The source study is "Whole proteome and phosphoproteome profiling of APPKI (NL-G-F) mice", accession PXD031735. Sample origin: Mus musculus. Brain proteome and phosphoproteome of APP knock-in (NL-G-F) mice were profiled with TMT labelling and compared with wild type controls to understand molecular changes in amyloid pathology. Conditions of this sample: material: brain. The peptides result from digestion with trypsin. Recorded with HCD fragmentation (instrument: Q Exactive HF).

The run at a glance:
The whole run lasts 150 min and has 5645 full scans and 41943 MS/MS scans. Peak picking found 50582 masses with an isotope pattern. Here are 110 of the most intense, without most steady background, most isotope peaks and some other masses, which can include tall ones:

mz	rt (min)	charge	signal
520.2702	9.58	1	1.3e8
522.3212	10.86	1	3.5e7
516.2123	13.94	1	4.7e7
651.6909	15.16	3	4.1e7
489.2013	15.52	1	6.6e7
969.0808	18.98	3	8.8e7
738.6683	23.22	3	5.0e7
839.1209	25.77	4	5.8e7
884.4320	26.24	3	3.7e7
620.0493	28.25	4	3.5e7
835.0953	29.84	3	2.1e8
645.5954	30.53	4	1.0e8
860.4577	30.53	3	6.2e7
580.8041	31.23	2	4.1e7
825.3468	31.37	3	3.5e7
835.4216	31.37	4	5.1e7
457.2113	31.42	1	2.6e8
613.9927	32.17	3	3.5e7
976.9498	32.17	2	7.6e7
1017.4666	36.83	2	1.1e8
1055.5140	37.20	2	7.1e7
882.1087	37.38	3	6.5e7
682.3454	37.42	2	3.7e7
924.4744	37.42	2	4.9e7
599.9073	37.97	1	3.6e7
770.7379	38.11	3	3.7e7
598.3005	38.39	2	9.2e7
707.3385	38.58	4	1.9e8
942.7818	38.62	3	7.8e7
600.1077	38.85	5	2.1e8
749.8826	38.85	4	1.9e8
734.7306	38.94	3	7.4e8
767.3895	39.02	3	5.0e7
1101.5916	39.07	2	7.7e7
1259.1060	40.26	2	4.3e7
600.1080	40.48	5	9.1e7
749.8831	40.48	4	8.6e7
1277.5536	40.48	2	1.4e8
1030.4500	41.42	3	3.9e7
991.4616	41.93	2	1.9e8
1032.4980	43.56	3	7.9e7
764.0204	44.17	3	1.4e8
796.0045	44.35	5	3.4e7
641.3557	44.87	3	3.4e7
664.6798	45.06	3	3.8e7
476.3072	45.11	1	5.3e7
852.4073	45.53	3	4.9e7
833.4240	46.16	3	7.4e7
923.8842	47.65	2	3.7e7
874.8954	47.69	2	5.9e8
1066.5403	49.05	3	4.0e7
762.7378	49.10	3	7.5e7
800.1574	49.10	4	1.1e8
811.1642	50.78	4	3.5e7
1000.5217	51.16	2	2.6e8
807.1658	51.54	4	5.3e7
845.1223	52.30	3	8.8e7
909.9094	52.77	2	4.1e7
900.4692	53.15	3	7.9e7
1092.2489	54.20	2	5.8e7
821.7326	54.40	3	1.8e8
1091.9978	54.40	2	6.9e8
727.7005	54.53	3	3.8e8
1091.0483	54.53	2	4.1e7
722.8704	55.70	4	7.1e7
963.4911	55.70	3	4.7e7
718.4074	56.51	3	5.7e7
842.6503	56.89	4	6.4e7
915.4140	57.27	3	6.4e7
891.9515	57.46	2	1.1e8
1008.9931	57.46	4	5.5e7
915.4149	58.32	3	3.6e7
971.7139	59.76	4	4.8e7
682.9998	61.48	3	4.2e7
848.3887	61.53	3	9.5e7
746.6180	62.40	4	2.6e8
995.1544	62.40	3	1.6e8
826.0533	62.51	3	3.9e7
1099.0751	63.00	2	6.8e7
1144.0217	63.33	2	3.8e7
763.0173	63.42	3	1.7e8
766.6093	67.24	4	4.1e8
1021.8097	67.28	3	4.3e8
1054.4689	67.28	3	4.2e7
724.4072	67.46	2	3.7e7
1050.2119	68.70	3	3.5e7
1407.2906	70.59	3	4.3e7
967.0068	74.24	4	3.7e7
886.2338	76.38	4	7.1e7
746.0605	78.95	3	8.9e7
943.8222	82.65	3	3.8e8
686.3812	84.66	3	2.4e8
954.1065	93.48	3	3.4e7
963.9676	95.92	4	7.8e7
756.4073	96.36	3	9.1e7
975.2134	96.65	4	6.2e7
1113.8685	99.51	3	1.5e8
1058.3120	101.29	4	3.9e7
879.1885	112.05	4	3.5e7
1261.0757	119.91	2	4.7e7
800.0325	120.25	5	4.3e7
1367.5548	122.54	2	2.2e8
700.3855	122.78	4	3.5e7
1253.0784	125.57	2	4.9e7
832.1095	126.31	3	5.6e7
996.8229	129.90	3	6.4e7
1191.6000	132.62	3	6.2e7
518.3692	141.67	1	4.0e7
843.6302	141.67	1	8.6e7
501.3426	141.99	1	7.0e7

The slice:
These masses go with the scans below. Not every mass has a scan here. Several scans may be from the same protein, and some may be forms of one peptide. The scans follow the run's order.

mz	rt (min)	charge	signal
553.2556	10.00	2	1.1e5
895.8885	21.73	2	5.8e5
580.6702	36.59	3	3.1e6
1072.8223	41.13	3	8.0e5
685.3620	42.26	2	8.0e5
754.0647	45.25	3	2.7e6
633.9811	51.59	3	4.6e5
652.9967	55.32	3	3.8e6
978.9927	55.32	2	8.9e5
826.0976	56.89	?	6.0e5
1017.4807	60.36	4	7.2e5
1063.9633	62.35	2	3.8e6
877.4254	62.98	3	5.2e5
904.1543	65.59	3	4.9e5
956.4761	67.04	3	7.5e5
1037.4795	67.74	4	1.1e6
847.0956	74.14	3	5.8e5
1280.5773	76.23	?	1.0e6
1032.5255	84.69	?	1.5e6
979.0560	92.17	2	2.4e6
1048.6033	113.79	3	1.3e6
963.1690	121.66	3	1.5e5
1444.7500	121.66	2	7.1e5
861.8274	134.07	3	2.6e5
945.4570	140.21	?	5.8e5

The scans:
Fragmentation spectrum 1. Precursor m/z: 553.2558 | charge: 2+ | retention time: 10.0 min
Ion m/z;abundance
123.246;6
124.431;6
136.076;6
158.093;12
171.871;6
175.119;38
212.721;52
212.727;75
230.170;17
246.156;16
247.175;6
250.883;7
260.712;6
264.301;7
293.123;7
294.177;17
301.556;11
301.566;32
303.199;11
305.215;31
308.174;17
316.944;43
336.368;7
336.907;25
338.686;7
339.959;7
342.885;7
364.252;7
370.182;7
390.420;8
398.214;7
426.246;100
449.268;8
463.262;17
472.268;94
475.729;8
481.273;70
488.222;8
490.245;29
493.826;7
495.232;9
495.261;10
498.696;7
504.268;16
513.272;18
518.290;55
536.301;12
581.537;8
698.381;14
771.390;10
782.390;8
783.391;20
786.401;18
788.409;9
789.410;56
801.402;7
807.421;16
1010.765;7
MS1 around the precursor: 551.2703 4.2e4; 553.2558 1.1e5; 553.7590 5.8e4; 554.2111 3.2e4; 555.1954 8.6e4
Fragment ions:
158.093	y1-NH3
175.119	y1
246.156	y2
305.215	whole tag
364.252	a1
426.246	y4-CH4SO
449.268	b2
490.245	y4
504.268	precursor-H3PO4(2+)
518.290	b3-H3PO4
Ranked matches:
  (tmtpro)-SGS(ph)PM(ox)AR	0.70
  anything else	0.30

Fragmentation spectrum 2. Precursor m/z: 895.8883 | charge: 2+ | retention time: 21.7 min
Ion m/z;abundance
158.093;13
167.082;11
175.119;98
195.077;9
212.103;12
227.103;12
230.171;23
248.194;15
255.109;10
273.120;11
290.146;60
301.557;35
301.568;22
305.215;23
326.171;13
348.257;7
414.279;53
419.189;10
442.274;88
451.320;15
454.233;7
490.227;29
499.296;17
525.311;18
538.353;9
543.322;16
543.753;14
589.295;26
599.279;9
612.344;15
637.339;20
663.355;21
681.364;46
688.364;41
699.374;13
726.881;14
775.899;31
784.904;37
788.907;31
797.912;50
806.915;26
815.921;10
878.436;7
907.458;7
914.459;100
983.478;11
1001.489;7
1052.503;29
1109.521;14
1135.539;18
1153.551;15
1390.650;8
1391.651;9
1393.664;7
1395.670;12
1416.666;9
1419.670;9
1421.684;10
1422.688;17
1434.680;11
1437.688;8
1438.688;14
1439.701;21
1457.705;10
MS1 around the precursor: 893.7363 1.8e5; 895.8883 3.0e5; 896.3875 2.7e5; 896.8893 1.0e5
Fragment ions:
158.093	y1-NH3
175.119	y1
227.103	internal PE
273.120	y2-NH3
290.146	y2
305.215	whole tag
326.171	internal PEV
414.279	a1
419.189	y3
442.274	b1
490.227	y4
525.311	b2-H2O
543.322	b2
589.295	y5
612.344	b3-H3PO4
688.364	y6
914.459	y8
983.478	y9-H3PO4
Ranked matches:
  (tmtpro)-HTS(ph)S(ph)PEVVAEDR	0.95

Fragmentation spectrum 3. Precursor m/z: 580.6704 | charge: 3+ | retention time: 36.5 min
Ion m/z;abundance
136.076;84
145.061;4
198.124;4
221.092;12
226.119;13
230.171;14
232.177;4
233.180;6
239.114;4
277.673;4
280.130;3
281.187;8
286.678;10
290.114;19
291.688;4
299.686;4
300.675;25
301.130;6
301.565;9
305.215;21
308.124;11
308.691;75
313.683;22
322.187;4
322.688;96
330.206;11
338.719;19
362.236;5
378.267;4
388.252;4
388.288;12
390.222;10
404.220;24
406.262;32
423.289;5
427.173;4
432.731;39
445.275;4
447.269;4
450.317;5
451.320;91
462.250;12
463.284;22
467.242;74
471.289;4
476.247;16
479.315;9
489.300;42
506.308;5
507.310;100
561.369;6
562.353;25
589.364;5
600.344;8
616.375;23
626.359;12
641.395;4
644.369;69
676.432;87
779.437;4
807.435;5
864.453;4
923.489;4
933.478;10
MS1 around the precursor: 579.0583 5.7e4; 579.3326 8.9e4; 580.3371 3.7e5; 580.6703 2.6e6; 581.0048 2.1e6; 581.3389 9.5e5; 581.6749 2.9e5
Fragment ions:
136.076	Y immonium
145.061	internal GS
198.124	internal PQ-CO
221.092	internal YG
226.119	internal PQ
239.114	internal TH
290.114	internal YGS-H2O
301.130	internal HY
305.215	whole tag
308.124	internal YGS
313.683	b3-H2O(2+)
322.688	b3(2+)
330.206	y3-NH3(2+)
338.719	y3(2+)
378.267	a1
404.220	b4(2+)
406.262	b1
432.731	b5(2+)
451.320	y1
467.242	b6-H2O(2+)
476.247	b6(2+)
479.315	a2
489.300	b2-H2O
507.310	b2
561.369	y2-H2O
562.353	y2-NH3
616.375	a3
626.359	b3-H2O
644.369	b3
676.432	y3
779.437	a4
807.435	b4
864.453	b5
933.478	b6-H2O
Ranked matches:
  (tmtpro)-TTHYGSLPQK(tmtpro)	0.99

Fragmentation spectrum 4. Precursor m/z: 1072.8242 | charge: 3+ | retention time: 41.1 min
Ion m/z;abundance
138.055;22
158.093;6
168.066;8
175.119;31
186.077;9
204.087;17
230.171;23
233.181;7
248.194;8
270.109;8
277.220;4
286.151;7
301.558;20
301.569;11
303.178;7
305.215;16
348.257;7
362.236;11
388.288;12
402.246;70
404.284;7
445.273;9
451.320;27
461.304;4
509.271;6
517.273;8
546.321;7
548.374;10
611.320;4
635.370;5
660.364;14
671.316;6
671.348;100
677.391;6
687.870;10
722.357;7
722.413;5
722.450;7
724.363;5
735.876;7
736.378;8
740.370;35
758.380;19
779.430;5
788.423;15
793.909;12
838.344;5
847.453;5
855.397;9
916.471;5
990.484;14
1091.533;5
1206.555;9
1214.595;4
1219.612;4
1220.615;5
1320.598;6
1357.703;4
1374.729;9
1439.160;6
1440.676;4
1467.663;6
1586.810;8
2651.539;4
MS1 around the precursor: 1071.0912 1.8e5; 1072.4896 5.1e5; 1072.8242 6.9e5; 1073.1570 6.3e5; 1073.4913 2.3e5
Fragment ions:
158.093	y1-NH3
175.119	y1
270.109	internal PGD
286.151	y2-NH3
303.178	y2
305.215	whole tag
362.236	b1
402.246	y3
445.273	b2-CH4SO
509.271	b2
517.273	y4
546.321	b3-CH4SO
635.370	internal DSK(tmtpro)
660.364	b4-CH4SO
671.348	y6
687.870	y10-H3PO4(2+)
724.363	b4
740.370	y7-H3PO4
788.423	b5-CH4SO
793.909	y12-H3PO4(2+)
838.344	y7
847.453	internal PDSK(tmtpro)D
855.397	y8-H3PO4
990.484	b7-CH4SO
1091.533	b8-CH4SO
1206.555	b9-CH4SO
1320.598	b10-CH4SO
1374.729	y10-H3PO4
1467.663	b11-CH4SO
1586.810	y12-H3PO4
Ranked matches:
  (tmtpro)-GM(ox)TNQSDTDNFPDSK(tmtpro)DS(ph)PGDVQR selected as M+1	0.95

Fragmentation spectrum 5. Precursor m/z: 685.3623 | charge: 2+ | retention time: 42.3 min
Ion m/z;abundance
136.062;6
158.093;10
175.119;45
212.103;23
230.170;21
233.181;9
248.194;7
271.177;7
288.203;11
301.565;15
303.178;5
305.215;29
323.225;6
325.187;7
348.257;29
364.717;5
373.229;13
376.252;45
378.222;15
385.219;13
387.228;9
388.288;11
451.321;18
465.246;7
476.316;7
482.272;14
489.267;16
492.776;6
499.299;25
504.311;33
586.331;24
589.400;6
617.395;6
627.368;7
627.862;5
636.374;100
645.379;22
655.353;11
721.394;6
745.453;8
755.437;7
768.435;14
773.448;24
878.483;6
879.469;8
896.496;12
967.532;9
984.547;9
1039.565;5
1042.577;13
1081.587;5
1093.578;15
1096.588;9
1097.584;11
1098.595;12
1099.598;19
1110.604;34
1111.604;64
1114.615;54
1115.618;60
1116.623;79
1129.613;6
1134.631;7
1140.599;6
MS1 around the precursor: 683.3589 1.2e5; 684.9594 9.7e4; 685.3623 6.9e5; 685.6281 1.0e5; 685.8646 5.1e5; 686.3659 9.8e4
Fragment ions:
158.093	y1-NH3
175.119	y1
271.177	y2-NH3
288.203	y2
305.215	whole tag
325.187	internal PNL
348.257	a1
376.252	b1
385.219	y3-NH3
476.316	a2
482.272	y4-NH3
499.299	y4
504.311	b2
586.331	y5
589.400	a3
617.395	b3
636.374	precursor-H3PO4(2+)
655.353	y6-H3PO4
768.435	y7-H3PO4
773.448	b5-H3PO4
896.496	y8-H3PO4
984.547	b7-H3PO4
Ranked matches:
  (tmtpro)-AQIS(ph)SPNLR	0.85
  (tmtpro)-AQISS(ph)PNLR	0.15
These differ only in where the modification sits.

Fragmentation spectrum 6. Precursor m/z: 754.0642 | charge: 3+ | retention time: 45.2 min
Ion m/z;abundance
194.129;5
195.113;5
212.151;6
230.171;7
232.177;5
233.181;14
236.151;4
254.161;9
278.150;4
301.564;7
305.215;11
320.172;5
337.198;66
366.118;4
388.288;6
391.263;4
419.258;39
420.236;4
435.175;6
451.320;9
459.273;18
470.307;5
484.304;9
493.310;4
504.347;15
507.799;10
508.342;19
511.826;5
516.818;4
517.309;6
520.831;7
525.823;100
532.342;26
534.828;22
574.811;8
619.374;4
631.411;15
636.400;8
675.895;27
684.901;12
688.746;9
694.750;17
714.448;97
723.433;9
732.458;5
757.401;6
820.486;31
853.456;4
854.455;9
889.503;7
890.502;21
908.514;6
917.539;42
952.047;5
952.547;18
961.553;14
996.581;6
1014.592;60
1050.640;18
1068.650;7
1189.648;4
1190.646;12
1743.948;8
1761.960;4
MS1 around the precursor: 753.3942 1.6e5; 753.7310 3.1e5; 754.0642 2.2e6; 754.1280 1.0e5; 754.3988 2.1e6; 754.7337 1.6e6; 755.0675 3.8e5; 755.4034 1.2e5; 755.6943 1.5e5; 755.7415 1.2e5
Fragment ions:
195.113	internal PP
254.161	internal PR
305.215	whole tag
391.263	a1
419.258	b1
435.175	internal T(ph)PR
451.320	y1
459.273	y6(2+)
484.304	b6-H3PO4(2+)
504.347	a2
507.799	y7(2+)
508.342	y2
532.342	b2
574.811	b7-H3PO4(2+)
619.374	y3-NH3
631.411	b3
636.400	y3
675.895	y10-H3PO4(2+)
714.448	b4-H3PO4
723.433	y4
820.486	y5
917.539	y6
996.581	y7-H2O
1014.592	y7
1743.948	y13-H3PO4
Ranked matches:
  (tmtpro)-NIVT(ph)PRT(ph)PPPSQGK(tmtpro)	0.99

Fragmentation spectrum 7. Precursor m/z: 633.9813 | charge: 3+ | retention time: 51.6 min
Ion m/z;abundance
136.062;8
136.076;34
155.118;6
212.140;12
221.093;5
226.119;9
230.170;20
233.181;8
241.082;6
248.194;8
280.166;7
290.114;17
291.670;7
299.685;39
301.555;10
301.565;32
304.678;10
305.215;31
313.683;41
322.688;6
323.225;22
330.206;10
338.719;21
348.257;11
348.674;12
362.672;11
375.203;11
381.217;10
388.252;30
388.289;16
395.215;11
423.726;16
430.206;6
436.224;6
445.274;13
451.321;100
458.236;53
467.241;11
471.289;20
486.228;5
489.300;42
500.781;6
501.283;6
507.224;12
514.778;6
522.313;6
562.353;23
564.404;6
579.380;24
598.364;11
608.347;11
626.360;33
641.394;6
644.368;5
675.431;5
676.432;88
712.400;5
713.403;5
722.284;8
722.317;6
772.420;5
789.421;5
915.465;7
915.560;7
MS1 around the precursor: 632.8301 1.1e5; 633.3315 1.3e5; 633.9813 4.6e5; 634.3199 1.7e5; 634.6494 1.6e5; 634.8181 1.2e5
Against scan 3, the neutral mass is about 159.93 Da heavier. Recurring here: that scan's y1, y3 and y3(2+).
Fragment ions:
136.076	Y immonium
221.093	internal YG
226.119	internal PQ
305.215	whole tag
313.683	b3-H3PO4(2+)
330.206	y3-NH3(2+)
338.719	y3(2+)
362.672	b3(2+)
395.215	b4-H3PO4(2+)
423.726	b5-H3PO4(2+)
451.321	y1
458.236	a1
486.228	b1
489.300	b2-H3PO4
507.224	b6-H3PO4(2+)
562.353	y2-NH3
579.380	y2
608.347	y8-H3PO4(2+)
626.360	b3-H3PO4
676.432	y3
789.421	b4-H3PO4
915.560	y6-H3PO4
Ranked matches:
  (tmtpro)-T(ph)THYGS(ph)LPQK(tmtpro)	0.95

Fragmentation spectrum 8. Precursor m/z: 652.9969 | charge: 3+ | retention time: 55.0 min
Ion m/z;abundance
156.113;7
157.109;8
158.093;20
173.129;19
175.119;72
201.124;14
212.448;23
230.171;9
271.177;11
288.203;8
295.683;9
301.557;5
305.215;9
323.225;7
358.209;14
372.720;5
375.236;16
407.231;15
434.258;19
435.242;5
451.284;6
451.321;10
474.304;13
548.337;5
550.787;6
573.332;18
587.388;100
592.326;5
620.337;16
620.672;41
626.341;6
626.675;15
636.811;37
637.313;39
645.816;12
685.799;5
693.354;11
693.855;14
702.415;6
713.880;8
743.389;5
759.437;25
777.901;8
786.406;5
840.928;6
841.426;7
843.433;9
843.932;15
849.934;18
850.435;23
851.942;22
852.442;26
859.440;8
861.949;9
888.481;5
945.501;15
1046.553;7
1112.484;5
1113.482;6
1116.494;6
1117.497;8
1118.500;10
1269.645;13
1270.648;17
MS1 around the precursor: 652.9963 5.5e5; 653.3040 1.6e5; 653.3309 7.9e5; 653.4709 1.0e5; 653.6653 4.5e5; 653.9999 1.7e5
Fragment ions:
157.109	y1-H2O
158.093	y1-NH3
173.129	internal SL-CO
175.119	y1
201.124	internal SL
271.177	y2-NH3
288.203	y2
295.683	b2(2+)
305.215	whole tag
358.209	y3-NH3
372.720	b4(2+)
375.236	y3
407.231	b5-H3PO4(2+)
434.258	b1
474.304	y4
550.787	b8-H3PO4(2+)
573.332	b2-NH3
587.388	y5
620.337	precursor-H3PO4(3+)
636.811	b10-H3PO4(2+)
637.313	b10-H3PO4(2+) isotope
685.799	b10(2+)
693.354	b11-H3PO4(2+)
693.855	b11-H3PO4(2+) isotope
702.415	y6
759.437	y7
786.406	b13-H3PO4(2+)
888.481	y8
945.501	y9
1046.553	y10
1269.645	y13-H3PO4
1270.648	y13-H3PO4 isotope
Ranked matches:
  (tmtpro)-ERPGS(ph)TGEGDLVSLR	0.99

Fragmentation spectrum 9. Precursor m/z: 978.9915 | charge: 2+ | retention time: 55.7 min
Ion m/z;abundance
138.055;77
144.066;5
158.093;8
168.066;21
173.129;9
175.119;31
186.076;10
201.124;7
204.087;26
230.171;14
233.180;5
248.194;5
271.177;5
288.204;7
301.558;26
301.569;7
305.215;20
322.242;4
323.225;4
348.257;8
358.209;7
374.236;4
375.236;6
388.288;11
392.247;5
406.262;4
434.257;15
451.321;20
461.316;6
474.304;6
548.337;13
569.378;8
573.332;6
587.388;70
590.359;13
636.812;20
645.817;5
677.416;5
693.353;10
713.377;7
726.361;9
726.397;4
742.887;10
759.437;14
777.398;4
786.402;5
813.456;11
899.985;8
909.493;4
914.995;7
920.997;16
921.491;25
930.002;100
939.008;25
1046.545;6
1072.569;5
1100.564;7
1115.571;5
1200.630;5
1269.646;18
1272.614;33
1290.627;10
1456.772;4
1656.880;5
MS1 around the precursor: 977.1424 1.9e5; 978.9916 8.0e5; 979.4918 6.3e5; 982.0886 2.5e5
Same neutral mass as scan 8, at another charge. Recurring here: scan 8's b1, y1, y2, y3, y4, y5, y7 and y10.
Fragment ions:
158.093	y1-NH3
173.129	internal SL-CO
175.119	y1
201.124	internal SL
271.177	y2-NH3
288.204	y2
305.215	whole tag
358.209	y3-NH3
375.236	y3
406.262	a1
434.257	b1
474.304	y4
569.378	y5-H2O
573.332	b2-NH3
587.388	y5
590.359	b2
636.812	b10-H3PO4(2+)
693.353	b11-H3PO4(2+)
713.377	y14-H3PO4(2+)
742.887	b12-H3PO4(2+)
759.437	y7
786.402	b13-H3PO4(2+)
813.456	b5-H3PO4
930.002	precursor-H3PO4(2+)
1046.545	y10
1100.564	b8-H3PO4
1115.571	y11-H3PO4
1269.646	y13-H3PO4
1272.614	b10-H3PO4
Ranked matches:
  (tmtpro)-ERPGS(ph)TGEGDLVSLR	0.95

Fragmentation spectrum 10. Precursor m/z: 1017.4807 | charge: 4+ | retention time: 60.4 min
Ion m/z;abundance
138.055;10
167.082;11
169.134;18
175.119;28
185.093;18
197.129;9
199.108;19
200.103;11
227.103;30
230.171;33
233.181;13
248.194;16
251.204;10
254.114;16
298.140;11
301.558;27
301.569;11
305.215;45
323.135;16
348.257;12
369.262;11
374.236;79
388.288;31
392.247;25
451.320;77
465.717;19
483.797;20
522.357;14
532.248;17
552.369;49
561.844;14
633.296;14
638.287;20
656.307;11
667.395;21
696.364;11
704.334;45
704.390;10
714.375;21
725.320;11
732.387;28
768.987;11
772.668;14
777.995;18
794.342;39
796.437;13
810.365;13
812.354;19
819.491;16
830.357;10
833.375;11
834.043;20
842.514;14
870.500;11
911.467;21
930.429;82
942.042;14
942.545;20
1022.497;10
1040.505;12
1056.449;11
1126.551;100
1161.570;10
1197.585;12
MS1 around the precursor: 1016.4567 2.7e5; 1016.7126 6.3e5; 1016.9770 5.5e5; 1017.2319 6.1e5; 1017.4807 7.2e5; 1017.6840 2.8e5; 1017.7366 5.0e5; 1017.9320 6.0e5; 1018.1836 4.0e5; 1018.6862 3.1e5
Fragment ions:
175.119	y1
298.140	internal APE
305.215	whole tag
465.717	y10(2+)
532.248	y6
633.296	y7
638.287	b3-H2O
704.334	y8
725.320	b4-H2O
732.387	b5-H3PO4
812.354	b5-H2O
830.357	b5
833.375	y9
930.429	y10
1126.551	y12
1161.570	b10-H3PO4
1197.585	y13
Ranked matches:
  (tmtpro)-S(ph)PSSSPSSSAPEPQHSEHNLAAVAQAPVPEATGGAGDR selected as M+2	0.55
  (tmtpro)-SPS(ph)SSPSSSAPEPQHSEHNLAAVAQAPVPEATGGAGDR selected as M+2	0.25
  anything else	0.20
These differ only in where the modification sits.

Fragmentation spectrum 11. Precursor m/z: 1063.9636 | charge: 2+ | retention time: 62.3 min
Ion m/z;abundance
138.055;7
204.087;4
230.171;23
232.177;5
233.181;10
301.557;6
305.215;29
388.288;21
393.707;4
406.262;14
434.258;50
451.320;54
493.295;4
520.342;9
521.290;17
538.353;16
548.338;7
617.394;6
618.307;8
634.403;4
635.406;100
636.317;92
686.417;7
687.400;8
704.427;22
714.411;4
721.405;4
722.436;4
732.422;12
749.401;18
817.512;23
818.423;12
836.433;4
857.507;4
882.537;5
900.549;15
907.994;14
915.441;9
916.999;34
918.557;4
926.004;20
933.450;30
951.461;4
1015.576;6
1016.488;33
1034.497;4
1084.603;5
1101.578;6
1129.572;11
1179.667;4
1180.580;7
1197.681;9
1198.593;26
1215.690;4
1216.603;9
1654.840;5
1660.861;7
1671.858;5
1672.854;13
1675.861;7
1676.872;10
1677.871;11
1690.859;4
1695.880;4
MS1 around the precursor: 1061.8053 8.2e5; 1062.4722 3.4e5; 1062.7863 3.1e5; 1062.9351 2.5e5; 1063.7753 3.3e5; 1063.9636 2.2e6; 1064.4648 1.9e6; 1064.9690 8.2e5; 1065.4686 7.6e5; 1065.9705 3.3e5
Fragment ions: none made
Ranked matches: no confident match

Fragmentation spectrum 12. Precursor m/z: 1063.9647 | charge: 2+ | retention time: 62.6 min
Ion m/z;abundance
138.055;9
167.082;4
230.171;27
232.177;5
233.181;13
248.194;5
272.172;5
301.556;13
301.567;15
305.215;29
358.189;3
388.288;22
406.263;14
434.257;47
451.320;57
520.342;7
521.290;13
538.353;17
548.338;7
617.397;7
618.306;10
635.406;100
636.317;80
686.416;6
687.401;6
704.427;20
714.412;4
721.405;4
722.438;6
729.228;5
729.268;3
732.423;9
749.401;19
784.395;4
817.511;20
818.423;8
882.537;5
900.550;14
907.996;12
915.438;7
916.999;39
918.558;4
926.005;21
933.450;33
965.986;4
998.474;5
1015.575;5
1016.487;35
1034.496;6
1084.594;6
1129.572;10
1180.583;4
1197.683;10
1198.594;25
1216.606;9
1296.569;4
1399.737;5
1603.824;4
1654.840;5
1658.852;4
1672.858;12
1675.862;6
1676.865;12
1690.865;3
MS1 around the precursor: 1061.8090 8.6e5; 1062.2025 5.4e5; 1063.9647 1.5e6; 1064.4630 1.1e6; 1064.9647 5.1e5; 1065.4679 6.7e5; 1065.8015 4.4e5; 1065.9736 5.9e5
Fragment ions:
305.215	whole tag
406.263	a1
434.257	b1
451.320	y1
520.342	y2-H2O
521.290	b2
538.353	y2
617.397	y3-H2O
618.306	b3-H2O
635.406	y3
636.317	b3
704.427	y4-H3PO4
721.405	a4
749.401	b4
784.395	y4-H2O
817.511	y5-H3PO4
818.423	b5-H3PO4
933.450	b6-H3PO4
Ranked matches:
  (tmtpro)-ESDLS(ph)DT(ph)LS(ph)PSK(tmtpro)	0.98

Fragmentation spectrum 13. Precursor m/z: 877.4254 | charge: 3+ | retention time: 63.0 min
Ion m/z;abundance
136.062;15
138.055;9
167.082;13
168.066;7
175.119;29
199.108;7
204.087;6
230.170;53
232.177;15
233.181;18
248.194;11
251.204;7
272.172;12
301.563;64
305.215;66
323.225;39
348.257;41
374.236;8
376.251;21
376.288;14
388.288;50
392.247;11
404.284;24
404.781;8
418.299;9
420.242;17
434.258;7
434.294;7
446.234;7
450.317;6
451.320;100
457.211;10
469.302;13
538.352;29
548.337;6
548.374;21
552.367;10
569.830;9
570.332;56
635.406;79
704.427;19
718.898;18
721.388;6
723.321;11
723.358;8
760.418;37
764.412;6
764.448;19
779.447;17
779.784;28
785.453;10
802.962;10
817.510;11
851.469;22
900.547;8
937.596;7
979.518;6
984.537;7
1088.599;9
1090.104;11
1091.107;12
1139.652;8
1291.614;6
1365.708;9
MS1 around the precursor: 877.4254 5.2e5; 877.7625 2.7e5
Against scan 12, this peptide measures about 503.34 Da heavier. Shared peaks include scan 12's y1, y2 and y3. Shifted by that mass: scan 12's b1 to 937.596 (b3 here), b3 to 1139.652 (b5 here).
Fragment ions:
305.215	whole tag
348.257	a1
376.251	b1
404.781	b2(2+)
434.294	y1-NH3
451.320	y1
469.302	b3(2+)
538.352	y2
570.332	b5(2+)
635.406	y3
704.427	y4-H3PO4
718.898	b8-H3PO4(2+)
764.412	internal K(tmtpro)ESD
817.510	y5-H3PO4
937.596	b3
1139.652	b5
Ranked matches:
  (tmtpro)-AK(tmtpro)ESDLS(ph)DT(ph)LS(ph)PSK(tmtpro)	0.95

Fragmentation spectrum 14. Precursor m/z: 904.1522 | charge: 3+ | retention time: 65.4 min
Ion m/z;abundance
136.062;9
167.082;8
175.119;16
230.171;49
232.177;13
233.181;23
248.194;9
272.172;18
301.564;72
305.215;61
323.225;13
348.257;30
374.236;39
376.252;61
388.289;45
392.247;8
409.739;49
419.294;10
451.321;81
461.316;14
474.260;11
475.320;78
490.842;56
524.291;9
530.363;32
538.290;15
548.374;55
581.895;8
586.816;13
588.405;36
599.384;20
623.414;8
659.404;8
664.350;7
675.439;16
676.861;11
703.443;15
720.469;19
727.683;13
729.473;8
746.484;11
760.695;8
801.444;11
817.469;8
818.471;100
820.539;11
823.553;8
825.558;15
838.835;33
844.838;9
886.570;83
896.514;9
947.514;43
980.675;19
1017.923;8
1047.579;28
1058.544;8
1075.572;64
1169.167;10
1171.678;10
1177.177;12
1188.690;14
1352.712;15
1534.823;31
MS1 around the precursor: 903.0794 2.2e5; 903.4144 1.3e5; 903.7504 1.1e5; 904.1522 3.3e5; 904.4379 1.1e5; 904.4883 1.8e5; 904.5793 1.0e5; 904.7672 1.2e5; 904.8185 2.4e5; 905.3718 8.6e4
Fragment ions:
305.215	whole tag
409.739	b4(2+)
451.321	y1
461.316	b1
474.260	b5(2+)
490.842	y3(2+)
538.290	b6(2+)
581.895	y5-H3PO4(2+)
586.816	b7(2+)
676.861	b9-H3PO4(2+)
703.443	b3
801.444	b4-NH3
818.471	b4
947.514	b5
980.675	y3
1047.579	a6
1058.544	b6-NH3
1075.572	b6
1352.712	b9-H3PO4
Ranked matches:
  (tmtpro)-RLEDEQPPT(ph)LS(ph)PK(tmtpro)K(tmtpro)	0.95

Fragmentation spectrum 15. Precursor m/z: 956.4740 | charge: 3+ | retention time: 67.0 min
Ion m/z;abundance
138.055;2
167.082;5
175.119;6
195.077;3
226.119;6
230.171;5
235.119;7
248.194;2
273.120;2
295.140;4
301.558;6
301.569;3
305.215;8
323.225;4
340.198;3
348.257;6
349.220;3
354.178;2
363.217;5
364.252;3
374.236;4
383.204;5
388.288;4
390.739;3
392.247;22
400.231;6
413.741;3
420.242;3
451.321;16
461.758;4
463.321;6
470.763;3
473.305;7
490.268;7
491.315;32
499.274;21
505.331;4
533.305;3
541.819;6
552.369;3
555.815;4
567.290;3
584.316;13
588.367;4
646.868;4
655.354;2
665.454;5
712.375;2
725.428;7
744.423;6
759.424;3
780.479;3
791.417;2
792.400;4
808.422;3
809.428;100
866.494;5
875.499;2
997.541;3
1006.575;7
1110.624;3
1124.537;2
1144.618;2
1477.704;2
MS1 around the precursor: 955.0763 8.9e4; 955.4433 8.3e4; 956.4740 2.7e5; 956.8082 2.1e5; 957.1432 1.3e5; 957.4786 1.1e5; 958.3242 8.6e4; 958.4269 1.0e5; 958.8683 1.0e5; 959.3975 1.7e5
Fragment ions:
175.119	y1
226.119	internal PQ
235.119	internal PH
273.120	internal TNG
305.215	whole tag
354.178	internal PQQ
363.217	b4(2+)
364.252	a1
383.204	y3-NH3
392.247	b1
400.231	y3
413.741	b5(2+)
461.758	b6-H2O(2+)
463.321	a2
470.763	b6(2+)
473.305	b2-H2O
490.268	b7-H2O(2+)
491.315	b2
499.274	b7(2+)
555.815	b8(2+)
567.290	y5-NH3
584.316	y5
588.367	b3
646.868	b10-H3PO4(2+)
655.354	y6
712.375	y7
725.428	b4
759.424	b12-H3PO4(2+)
791.417	y8-H2O
792.400	y8-NH3
809.428	y8
997.541	b7
1110.624	b8
1124.537	y11
1477.704	y14
Ranked matches:
  (tmtpro)-SVPHTNGLLS(ph)PQQAEDPGAPSPQR	0.99

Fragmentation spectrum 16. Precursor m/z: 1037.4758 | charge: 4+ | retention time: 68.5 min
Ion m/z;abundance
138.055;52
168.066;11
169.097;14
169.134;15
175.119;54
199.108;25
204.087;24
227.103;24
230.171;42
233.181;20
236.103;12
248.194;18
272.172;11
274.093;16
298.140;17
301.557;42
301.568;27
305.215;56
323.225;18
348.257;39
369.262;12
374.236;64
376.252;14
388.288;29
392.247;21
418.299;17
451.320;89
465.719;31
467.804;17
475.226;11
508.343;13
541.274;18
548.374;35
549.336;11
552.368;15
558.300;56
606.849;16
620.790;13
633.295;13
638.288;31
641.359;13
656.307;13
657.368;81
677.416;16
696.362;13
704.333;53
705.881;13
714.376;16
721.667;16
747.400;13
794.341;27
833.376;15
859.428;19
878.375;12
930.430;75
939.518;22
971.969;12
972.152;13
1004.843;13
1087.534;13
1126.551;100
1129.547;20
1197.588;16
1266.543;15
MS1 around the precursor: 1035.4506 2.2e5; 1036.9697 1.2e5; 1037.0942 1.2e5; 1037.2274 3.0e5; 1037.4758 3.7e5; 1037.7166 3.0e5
Fragment ions:
175.119	y1
298.140	internal APE
305.215	whole tag
465.719	y10(2+)
475.226	y5
541.274	a2
633.295	y7
638.288	b3-H2O
704.333	y8
833.376	y9
930.430	y10
1126.551	y12
1197.588	y13
Ranked matches:
  (tmtpro)-S(ph)PSSS(ph)PSSSAPEPQHSEHNLAAVAQAPVPEATGGAGDR selected as M+2	0.15
  (tmtpro)-SPS(ph)SS(ph)PSSSAPEPQHSEHNLAAVAQAPVPEATGGAGDR selected as M+2	0.10
  (tmtpro)-SPSS(ph)S(ph)PSSSAPEPQHSEHNLAAVAQAPVPEATGGAGDR selected as M+2	0.05
  (tmtpro)-S(ph)PSS(ph)SPSSSAPEPQHSEHNLAAVAQAPVPEATGGAGDR selected as M+2	0.05
  anything else	0.65
These differ only in where the modification sits.

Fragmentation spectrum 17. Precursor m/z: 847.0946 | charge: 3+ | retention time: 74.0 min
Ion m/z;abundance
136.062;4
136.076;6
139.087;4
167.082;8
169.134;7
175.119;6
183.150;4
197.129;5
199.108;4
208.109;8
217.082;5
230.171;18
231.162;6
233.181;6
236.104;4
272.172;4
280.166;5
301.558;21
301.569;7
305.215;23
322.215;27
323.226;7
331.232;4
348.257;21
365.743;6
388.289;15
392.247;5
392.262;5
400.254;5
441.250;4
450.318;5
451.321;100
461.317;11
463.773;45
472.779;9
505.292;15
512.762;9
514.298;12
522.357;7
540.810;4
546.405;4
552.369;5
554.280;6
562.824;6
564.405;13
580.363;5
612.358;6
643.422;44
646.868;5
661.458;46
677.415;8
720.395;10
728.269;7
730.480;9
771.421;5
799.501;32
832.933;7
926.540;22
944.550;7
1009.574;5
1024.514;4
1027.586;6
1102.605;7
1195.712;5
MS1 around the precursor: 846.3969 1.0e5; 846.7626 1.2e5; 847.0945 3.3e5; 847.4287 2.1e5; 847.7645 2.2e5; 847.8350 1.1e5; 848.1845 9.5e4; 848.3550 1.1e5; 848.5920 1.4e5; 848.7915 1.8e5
Fragment ions:
169.134	internal PV-CO
197.129	internal PV
199.108	internal TP
217.082	internal DT
231.162	b1(2+)
305.215	whole tag
322.215	b3-H3PO4(2+)
331.232	y3(2+)
365.743	y4-H3PO4(2+)
451.321	y1
461.317	b1
463.773	b6-H3PO4(2+)
512.762	b6(2+)
514.298	b7-H3PO4(2+)
546.405	a2
554.280	b7-H2O(2+)
562.824	b8-H3PO4(2+)
564.405	y2
612.358	b9-H3PO4(2+)
643.422	b3-H3PO4
661.458	y3
720.395	b11-H3PO4(2+)
730.480	y4-H3PO4
926.540	b6-H3PO4
1024.514	b6
1027.586	b7-H3PO4
Ranked matches:
  (tmtpro)-RIS(ph)PADTPVSESSS(ph)PLK(tmtpro)	0.95

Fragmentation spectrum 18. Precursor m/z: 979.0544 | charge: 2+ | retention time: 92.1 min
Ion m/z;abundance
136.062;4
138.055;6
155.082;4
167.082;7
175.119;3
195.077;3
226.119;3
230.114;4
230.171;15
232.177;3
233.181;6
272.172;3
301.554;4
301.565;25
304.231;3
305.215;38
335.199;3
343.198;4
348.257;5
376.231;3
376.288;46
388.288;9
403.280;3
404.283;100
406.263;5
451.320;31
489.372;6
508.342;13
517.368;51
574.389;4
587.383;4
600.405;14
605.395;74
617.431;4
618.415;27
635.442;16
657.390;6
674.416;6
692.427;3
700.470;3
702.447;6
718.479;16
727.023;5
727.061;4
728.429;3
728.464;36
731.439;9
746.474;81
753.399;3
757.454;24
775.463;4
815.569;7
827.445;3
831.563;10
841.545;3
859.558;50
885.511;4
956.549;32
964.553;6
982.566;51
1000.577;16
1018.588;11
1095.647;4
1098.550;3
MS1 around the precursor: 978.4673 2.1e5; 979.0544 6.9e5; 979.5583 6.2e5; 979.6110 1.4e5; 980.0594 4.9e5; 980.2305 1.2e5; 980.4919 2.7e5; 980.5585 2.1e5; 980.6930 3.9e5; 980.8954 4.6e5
Fragment ions:
155.082	internal PG
226.119	internal PGA
230.114	internal TQ
305.215	whole tag
343.198	internal ITQ
376.288	a1
404.283	b1
451.320	y1
489.372	a2
508.342	y2
517.368	b2
587.383	y3-H2O
600.405	b3-H2O
605.395	y3
618.415	b3
674.416	y4-H2O
692.427	y4
718.479	a4
728.429	y12-H3PO4(2+)
728.464	b4-H2O
746.474	b4
775.463	y5-H3PO4
831.563	a5
841.545	b5-H2O
859.558	b5
1000.577	y8-H3PO4
1098.550	y8
Ranked matches:
  (tmtpro)-VITQIPGAT(ph)SPGK(tmtpro)	0.60
  (tmtpro)-VITQIPGATS(ph)PGK(tmtpro)	0.40
These differ only in where the modification sits.

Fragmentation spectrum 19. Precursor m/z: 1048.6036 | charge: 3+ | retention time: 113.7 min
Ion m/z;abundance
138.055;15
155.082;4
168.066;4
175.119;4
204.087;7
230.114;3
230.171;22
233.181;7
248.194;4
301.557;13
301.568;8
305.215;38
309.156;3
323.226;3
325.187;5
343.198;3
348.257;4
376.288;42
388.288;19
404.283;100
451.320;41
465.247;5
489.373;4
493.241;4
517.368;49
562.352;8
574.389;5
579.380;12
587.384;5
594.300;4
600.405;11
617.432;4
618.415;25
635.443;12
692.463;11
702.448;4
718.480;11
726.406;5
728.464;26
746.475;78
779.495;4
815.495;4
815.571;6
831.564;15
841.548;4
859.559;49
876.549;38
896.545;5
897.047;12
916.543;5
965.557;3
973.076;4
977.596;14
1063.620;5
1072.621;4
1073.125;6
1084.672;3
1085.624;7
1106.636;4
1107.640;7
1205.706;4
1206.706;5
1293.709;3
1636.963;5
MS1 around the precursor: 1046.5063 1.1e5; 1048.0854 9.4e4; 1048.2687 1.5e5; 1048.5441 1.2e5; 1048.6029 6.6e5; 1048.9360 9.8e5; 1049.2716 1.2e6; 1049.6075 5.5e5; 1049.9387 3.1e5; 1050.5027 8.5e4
Fragment ions:
155.082	internal PG
230.114	internal TQ
305.215	whole tag
325.187	internal ITQ-H2O
343.198	internal ITQ
376.288	a1
404.283	b1
451.320	y1
489.373	a2
517.368	b2
562.352	y2-NH3
579.380	y2
587.384	internal PGK(tmtpro)
600.405	b3-H2O
618.415	b3
692.463	y3
718.480	a4
728.464	b4-H2O
746.475	b4
779.495	y4
815.495	internal PGK(tmtpro)VE
831.564	a5
841.548	b5-H2O
859.559	b5
876.549	y5
896.545	y11(2+)
916.543	internal PGK(tmtpro)VET
977.596	y6
1084.672	b8
1106.636	y7
1205.706	y8
1206.706	y8 isotope
Ranked matches:
  (tmtpro)-VITQIPGATS(ph)PGK(tmtpro)VETPSLQK(tmtpro)	0.70
  (tmtpro)-VITQIPGAT(ph)SPGK(tmtpro)VETPSLQK(tmtpro)	0.30
These differ only in where the modification sits.

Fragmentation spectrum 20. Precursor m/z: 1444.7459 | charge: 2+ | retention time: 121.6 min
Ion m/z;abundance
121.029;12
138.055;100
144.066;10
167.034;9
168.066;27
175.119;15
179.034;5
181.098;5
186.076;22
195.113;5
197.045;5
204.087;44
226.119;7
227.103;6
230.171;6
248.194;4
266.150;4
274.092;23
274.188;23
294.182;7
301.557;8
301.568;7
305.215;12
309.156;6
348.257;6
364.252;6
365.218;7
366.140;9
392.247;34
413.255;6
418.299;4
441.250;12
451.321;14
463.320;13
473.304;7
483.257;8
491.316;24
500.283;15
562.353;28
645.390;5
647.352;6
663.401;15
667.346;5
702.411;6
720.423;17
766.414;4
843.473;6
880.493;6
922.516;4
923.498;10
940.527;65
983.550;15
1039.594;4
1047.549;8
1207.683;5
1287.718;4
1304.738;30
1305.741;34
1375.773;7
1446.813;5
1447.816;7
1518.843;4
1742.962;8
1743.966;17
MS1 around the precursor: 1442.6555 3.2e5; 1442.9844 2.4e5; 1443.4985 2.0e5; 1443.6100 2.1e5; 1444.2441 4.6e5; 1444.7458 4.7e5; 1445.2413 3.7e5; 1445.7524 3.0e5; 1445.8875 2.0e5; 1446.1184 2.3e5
Fragment ions:
175.119	y1
195.113	internal PP
226.119	internal PQ
227.103	internal PE
266.150	internal APP
274.188	y2
294.182	internal VPP
305.215	whole tag
364.252	a1
365.218	internal PPAV
392.247	b1
441.250	internal PPVF
463.320	a2
473.304	b2-H2O
483.257	y4-NH3
491.316	b2
500.283	y4
562.353	b3
645.390	b4-H2O
647.352	y5
663.401	b4
667.346	internal PPVFPE
702.411	b5-H2O
720.423	b5
843.473	y7
922.516	y8-H2O
923.498	y8-NH3
940.527	y8
1039.594	y9
1047.549	b8-H3PO4
1207.683	y11
1287.718	y12-NH3
1304.738	y12
1305.741	y12 isotope
1375.773	y13
1446.813	y14
1447.816	y14 isotope
1742.962	y17
1743.966	y17 isotope
Ranked matches:
  (tmtpro)-SVATGPM(ox)T(ph)PQAAAPPAVPPVFPEVR selected as M+1	0.99

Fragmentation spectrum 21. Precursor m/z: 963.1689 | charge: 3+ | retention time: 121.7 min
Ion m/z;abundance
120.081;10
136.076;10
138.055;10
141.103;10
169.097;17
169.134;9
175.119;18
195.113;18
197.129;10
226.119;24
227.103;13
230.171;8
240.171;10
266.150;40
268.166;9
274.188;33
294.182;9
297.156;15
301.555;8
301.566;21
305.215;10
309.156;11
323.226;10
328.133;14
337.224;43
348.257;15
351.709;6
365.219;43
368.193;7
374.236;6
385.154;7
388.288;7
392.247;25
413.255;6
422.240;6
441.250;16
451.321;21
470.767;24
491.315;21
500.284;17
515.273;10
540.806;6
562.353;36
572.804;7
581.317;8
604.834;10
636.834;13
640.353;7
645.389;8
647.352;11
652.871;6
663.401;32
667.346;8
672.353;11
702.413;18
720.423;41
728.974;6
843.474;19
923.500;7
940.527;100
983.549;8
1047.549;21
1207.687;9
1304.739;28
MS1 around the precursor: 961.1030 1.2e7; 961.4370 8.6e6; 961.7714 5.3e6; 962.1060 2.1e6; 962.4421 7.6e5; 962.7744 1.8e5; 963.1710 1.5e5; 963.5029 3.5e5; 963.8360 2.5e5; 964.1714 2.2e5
Fragment ions:
120.081	F immonium
141.103	internal AP-CO
169.097	internal AP
169.134	internal VP-CO
175.119	y1
195.113	internal PP
197.129	internal VP
226.119	internal PQ
227.103	internal PE
266.150	internal APP
268.166	internal PAV
274.188	y2
294.182	internal VPP
297.156	internal PQA
305.215	whole tag
365.219	internal PPAV
368.193	internal PQAA
392.247	b1
422.240	y7(2+)
441.250	internal PPVF
470.767	y8(2+)
491.315	b2
500.284	y4
562.353	b3
645.389	b4-H2O
647.352	y5
652.871	y12(2+)
663.401	b4
667.346	internal PPVFPE
702.413	b5-H2O
720.423	b5
843.474	y7
923.500	y8-NH3
940.527	y8
1047.549	b8-H3PO4
1207.687	y11
1304.739	y12
Ranked matches:
  (tmtpro)-SVATGPM(ox)T(ph)PQAAAPPAVPPVFPEVR	0.99

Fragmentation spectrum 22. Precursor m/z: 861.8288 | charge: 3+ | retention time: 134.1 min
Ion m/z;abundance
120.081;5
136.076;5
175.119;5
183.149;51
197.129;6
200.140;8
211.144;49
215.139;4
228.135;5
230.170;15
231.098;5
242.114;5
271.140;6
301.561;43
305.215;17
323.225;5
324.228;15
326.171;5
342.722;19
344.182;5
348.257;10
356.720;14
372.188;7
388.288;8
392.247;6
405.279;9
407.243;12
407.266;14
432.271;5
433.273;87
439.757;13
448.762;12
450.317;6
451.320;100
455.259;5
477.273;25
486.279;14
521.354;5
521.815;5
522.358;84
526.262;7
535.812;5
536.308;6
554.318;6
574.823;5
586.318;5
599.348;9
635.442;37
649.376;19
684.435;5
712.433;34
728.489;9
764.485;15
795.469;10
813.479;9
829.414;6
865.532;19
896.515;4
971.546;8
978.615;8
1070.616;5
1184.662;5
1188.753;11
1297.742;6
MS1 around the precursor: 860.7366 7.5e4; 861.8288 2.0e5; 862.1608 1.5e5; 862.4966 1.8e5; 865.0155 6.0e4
Fragment ions:
183.149	internal IP-CO
197.129	internal IT-H2O
200.140	internal NI-CO
211.144	internal IP
215.139	internal IT
228.135	internal NI
231.098	internal TE
271.140	internal GVN
305.215	whole tag
324.228	internal IPI
326.171	internal ITE-H2O
344.182	internal ITE
372.188	internal TGVN
405.279	a1
433.273	b1
451.320	y1
522.358	y2
554.318	internal PIITE
599.348	b3-H3PO4
635.442	y3
712.433	b4-H3PO4
764.485	y4
813.479	b5-H3PO4
865.532	y5
971.546	b7-H3PO4
978.615	y6
1070.616	b8-H3PO4
1184.662	b9-H3PO4
1188.753	y8
1297.742	b10-H3PO4
Ranked matches:
  (tmtpro)-QPS(ph)ITTGVNIPIITELAK(tmtpro)	0.95

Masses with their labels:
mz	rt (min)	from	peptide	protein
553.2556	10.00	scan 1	(tmtpro)-SGS(ph)PM(ox)AR (uncertain)	Mbp, if the peptide is right
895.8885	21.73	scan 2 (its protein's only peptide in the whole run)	(tmtpro)-HTS(ph)S(ph)PEVVAEDR	Ripor1 (rests on one peptide)
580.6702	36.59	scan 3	(tmtpro)-TTHYGSLPQK(tmtpro)	Mbp
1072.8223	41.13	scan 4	(tmtpro)-GM(ox)TNQSDTDNFPDSK(tmtpro)DS(ph)PGDVQR selected as M+1	Tbr1
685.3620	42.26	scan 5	(tmtpro)-AQIS(ph)SPNLR (site uncertain)	Sh3pxd2a
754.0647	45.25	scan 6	(tmtpro)-NIVT(ph)PRT(ph)PPPSQGK(tmtpro)	Mbp
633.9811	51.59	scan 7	(tmtpro)-T(ph)THYGS(ph)LPQK(tmtpro)	Mbp
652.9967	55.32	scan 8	(tmtpro)-ERPGS(ph)TGEGDLVSLR	Gprin1
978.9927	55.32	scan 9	(tmtpro)-ERPGS(ph)TGEGDLVSLR	Gprin1
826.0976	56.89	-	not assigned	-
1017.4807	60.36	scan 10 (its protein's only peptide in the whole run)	(tmtpro)-S(ph)PSSSPSSSAPEPQHSEHNLAAVAQAPVPEATGGAGDR selected as M+2 (uncertain)	Ripor1, if the peptide is right (rests on one peptide)
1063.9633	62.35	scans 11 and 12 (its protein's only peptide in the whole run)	(tmtpro)-ESDLS(ph)DT(ph)LS(ph)PSK(tmtpro)	Slmap (rests on one peptide)
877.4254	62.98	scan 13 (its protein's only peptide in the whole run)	(tmtpro)-AK(tmtpro)ESDLS(ph)DT(ph)LS(ph)PSK(tmtpro)	Slmap (rests on one peptide)
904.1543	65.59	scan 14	(tmtpro)-RLEDEQPPT(ph)LS(ph)PK(tmtpro)K(tmtpro)	Kcnma1
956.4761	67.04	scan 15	(tmtpro)-SVPHTNGLLS(ph)PQQAEDPGAPSPQR	Tbr1
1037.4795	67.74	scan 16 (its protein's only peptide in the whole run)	(tmtpro)-S(ph)PSSS(ph)PSSSAPEPQHSEHNLAAVAQAPVPEATGGAGDR selected as M+2 (only a guess)	Ripor1, if the peptide is right (rests on one peptide)
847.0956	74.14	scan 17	(tmtpro)-RIS(ph)PADTPVSESSS(ph)PLK(tmtpro)	Tbr1
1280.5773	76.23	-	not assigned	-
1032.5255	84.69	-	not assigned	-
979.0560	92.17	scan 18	(tmtpro)-VITQIPGAT(ph)SPGK(tmtpro) (site uncertain)	Gprin1
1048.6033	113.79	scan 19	(tmtpro)-VITQIPGATS(ph)PGK(tmtpro)VETPSLQK(tmtpro) (site uncertain)	Gprin1
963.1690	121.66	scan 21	(tmtpro)-SVATGPM(ox)T(ph)PQAAAPPAVPPVFPEVR	Gprin1
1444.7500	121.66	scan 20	(tmtpro)-SVATGPM(ox)T(ph)PQAAAPPAVPPVFPEVR selected as M+1	Gprin1
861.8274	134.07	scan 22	(tmtpro)-QPS(ph)ITTGVNIPIITELAK(tmtpro)	Kcnma1
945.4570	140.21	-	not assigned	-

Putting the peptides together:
- Scans 3, 6 and 7: 2 peptides of Myelin basic protein (Mbp, P04370). These scans cover residues 196-205 and 223-236 of its 250 residues. Scan 1 may belong here too.
- Scans 4, 15 and 17: 3 peptides of T-box brain protein 1 (Tbr1, Q64336). These scans cover residues 58-80, 460-483 and 638-654 of its 681 residues.
- Scans 8, 9, 18, 19, 20 and 21: 4 peptides of G protein-regulated inducer of neurite outgrowth 1 (Gprin1, Q3UNH4). These scans cover residues 215-229, 567-587 and 788-812 of its 932 residues.
- Scans 12 and 13: 2 peptides of Sarcolemmal membrane-associated protein (Slmap, Q3URD3). These scans cover residues 459-472 of its 845 residues.
- Scans 14 and 22: 2 peptides of Calcium-activated potassium channel subunit alpha-1 (Kcnma1, Q08460). These scans cover residues 701-714 and 936-953 of its 1209 residues.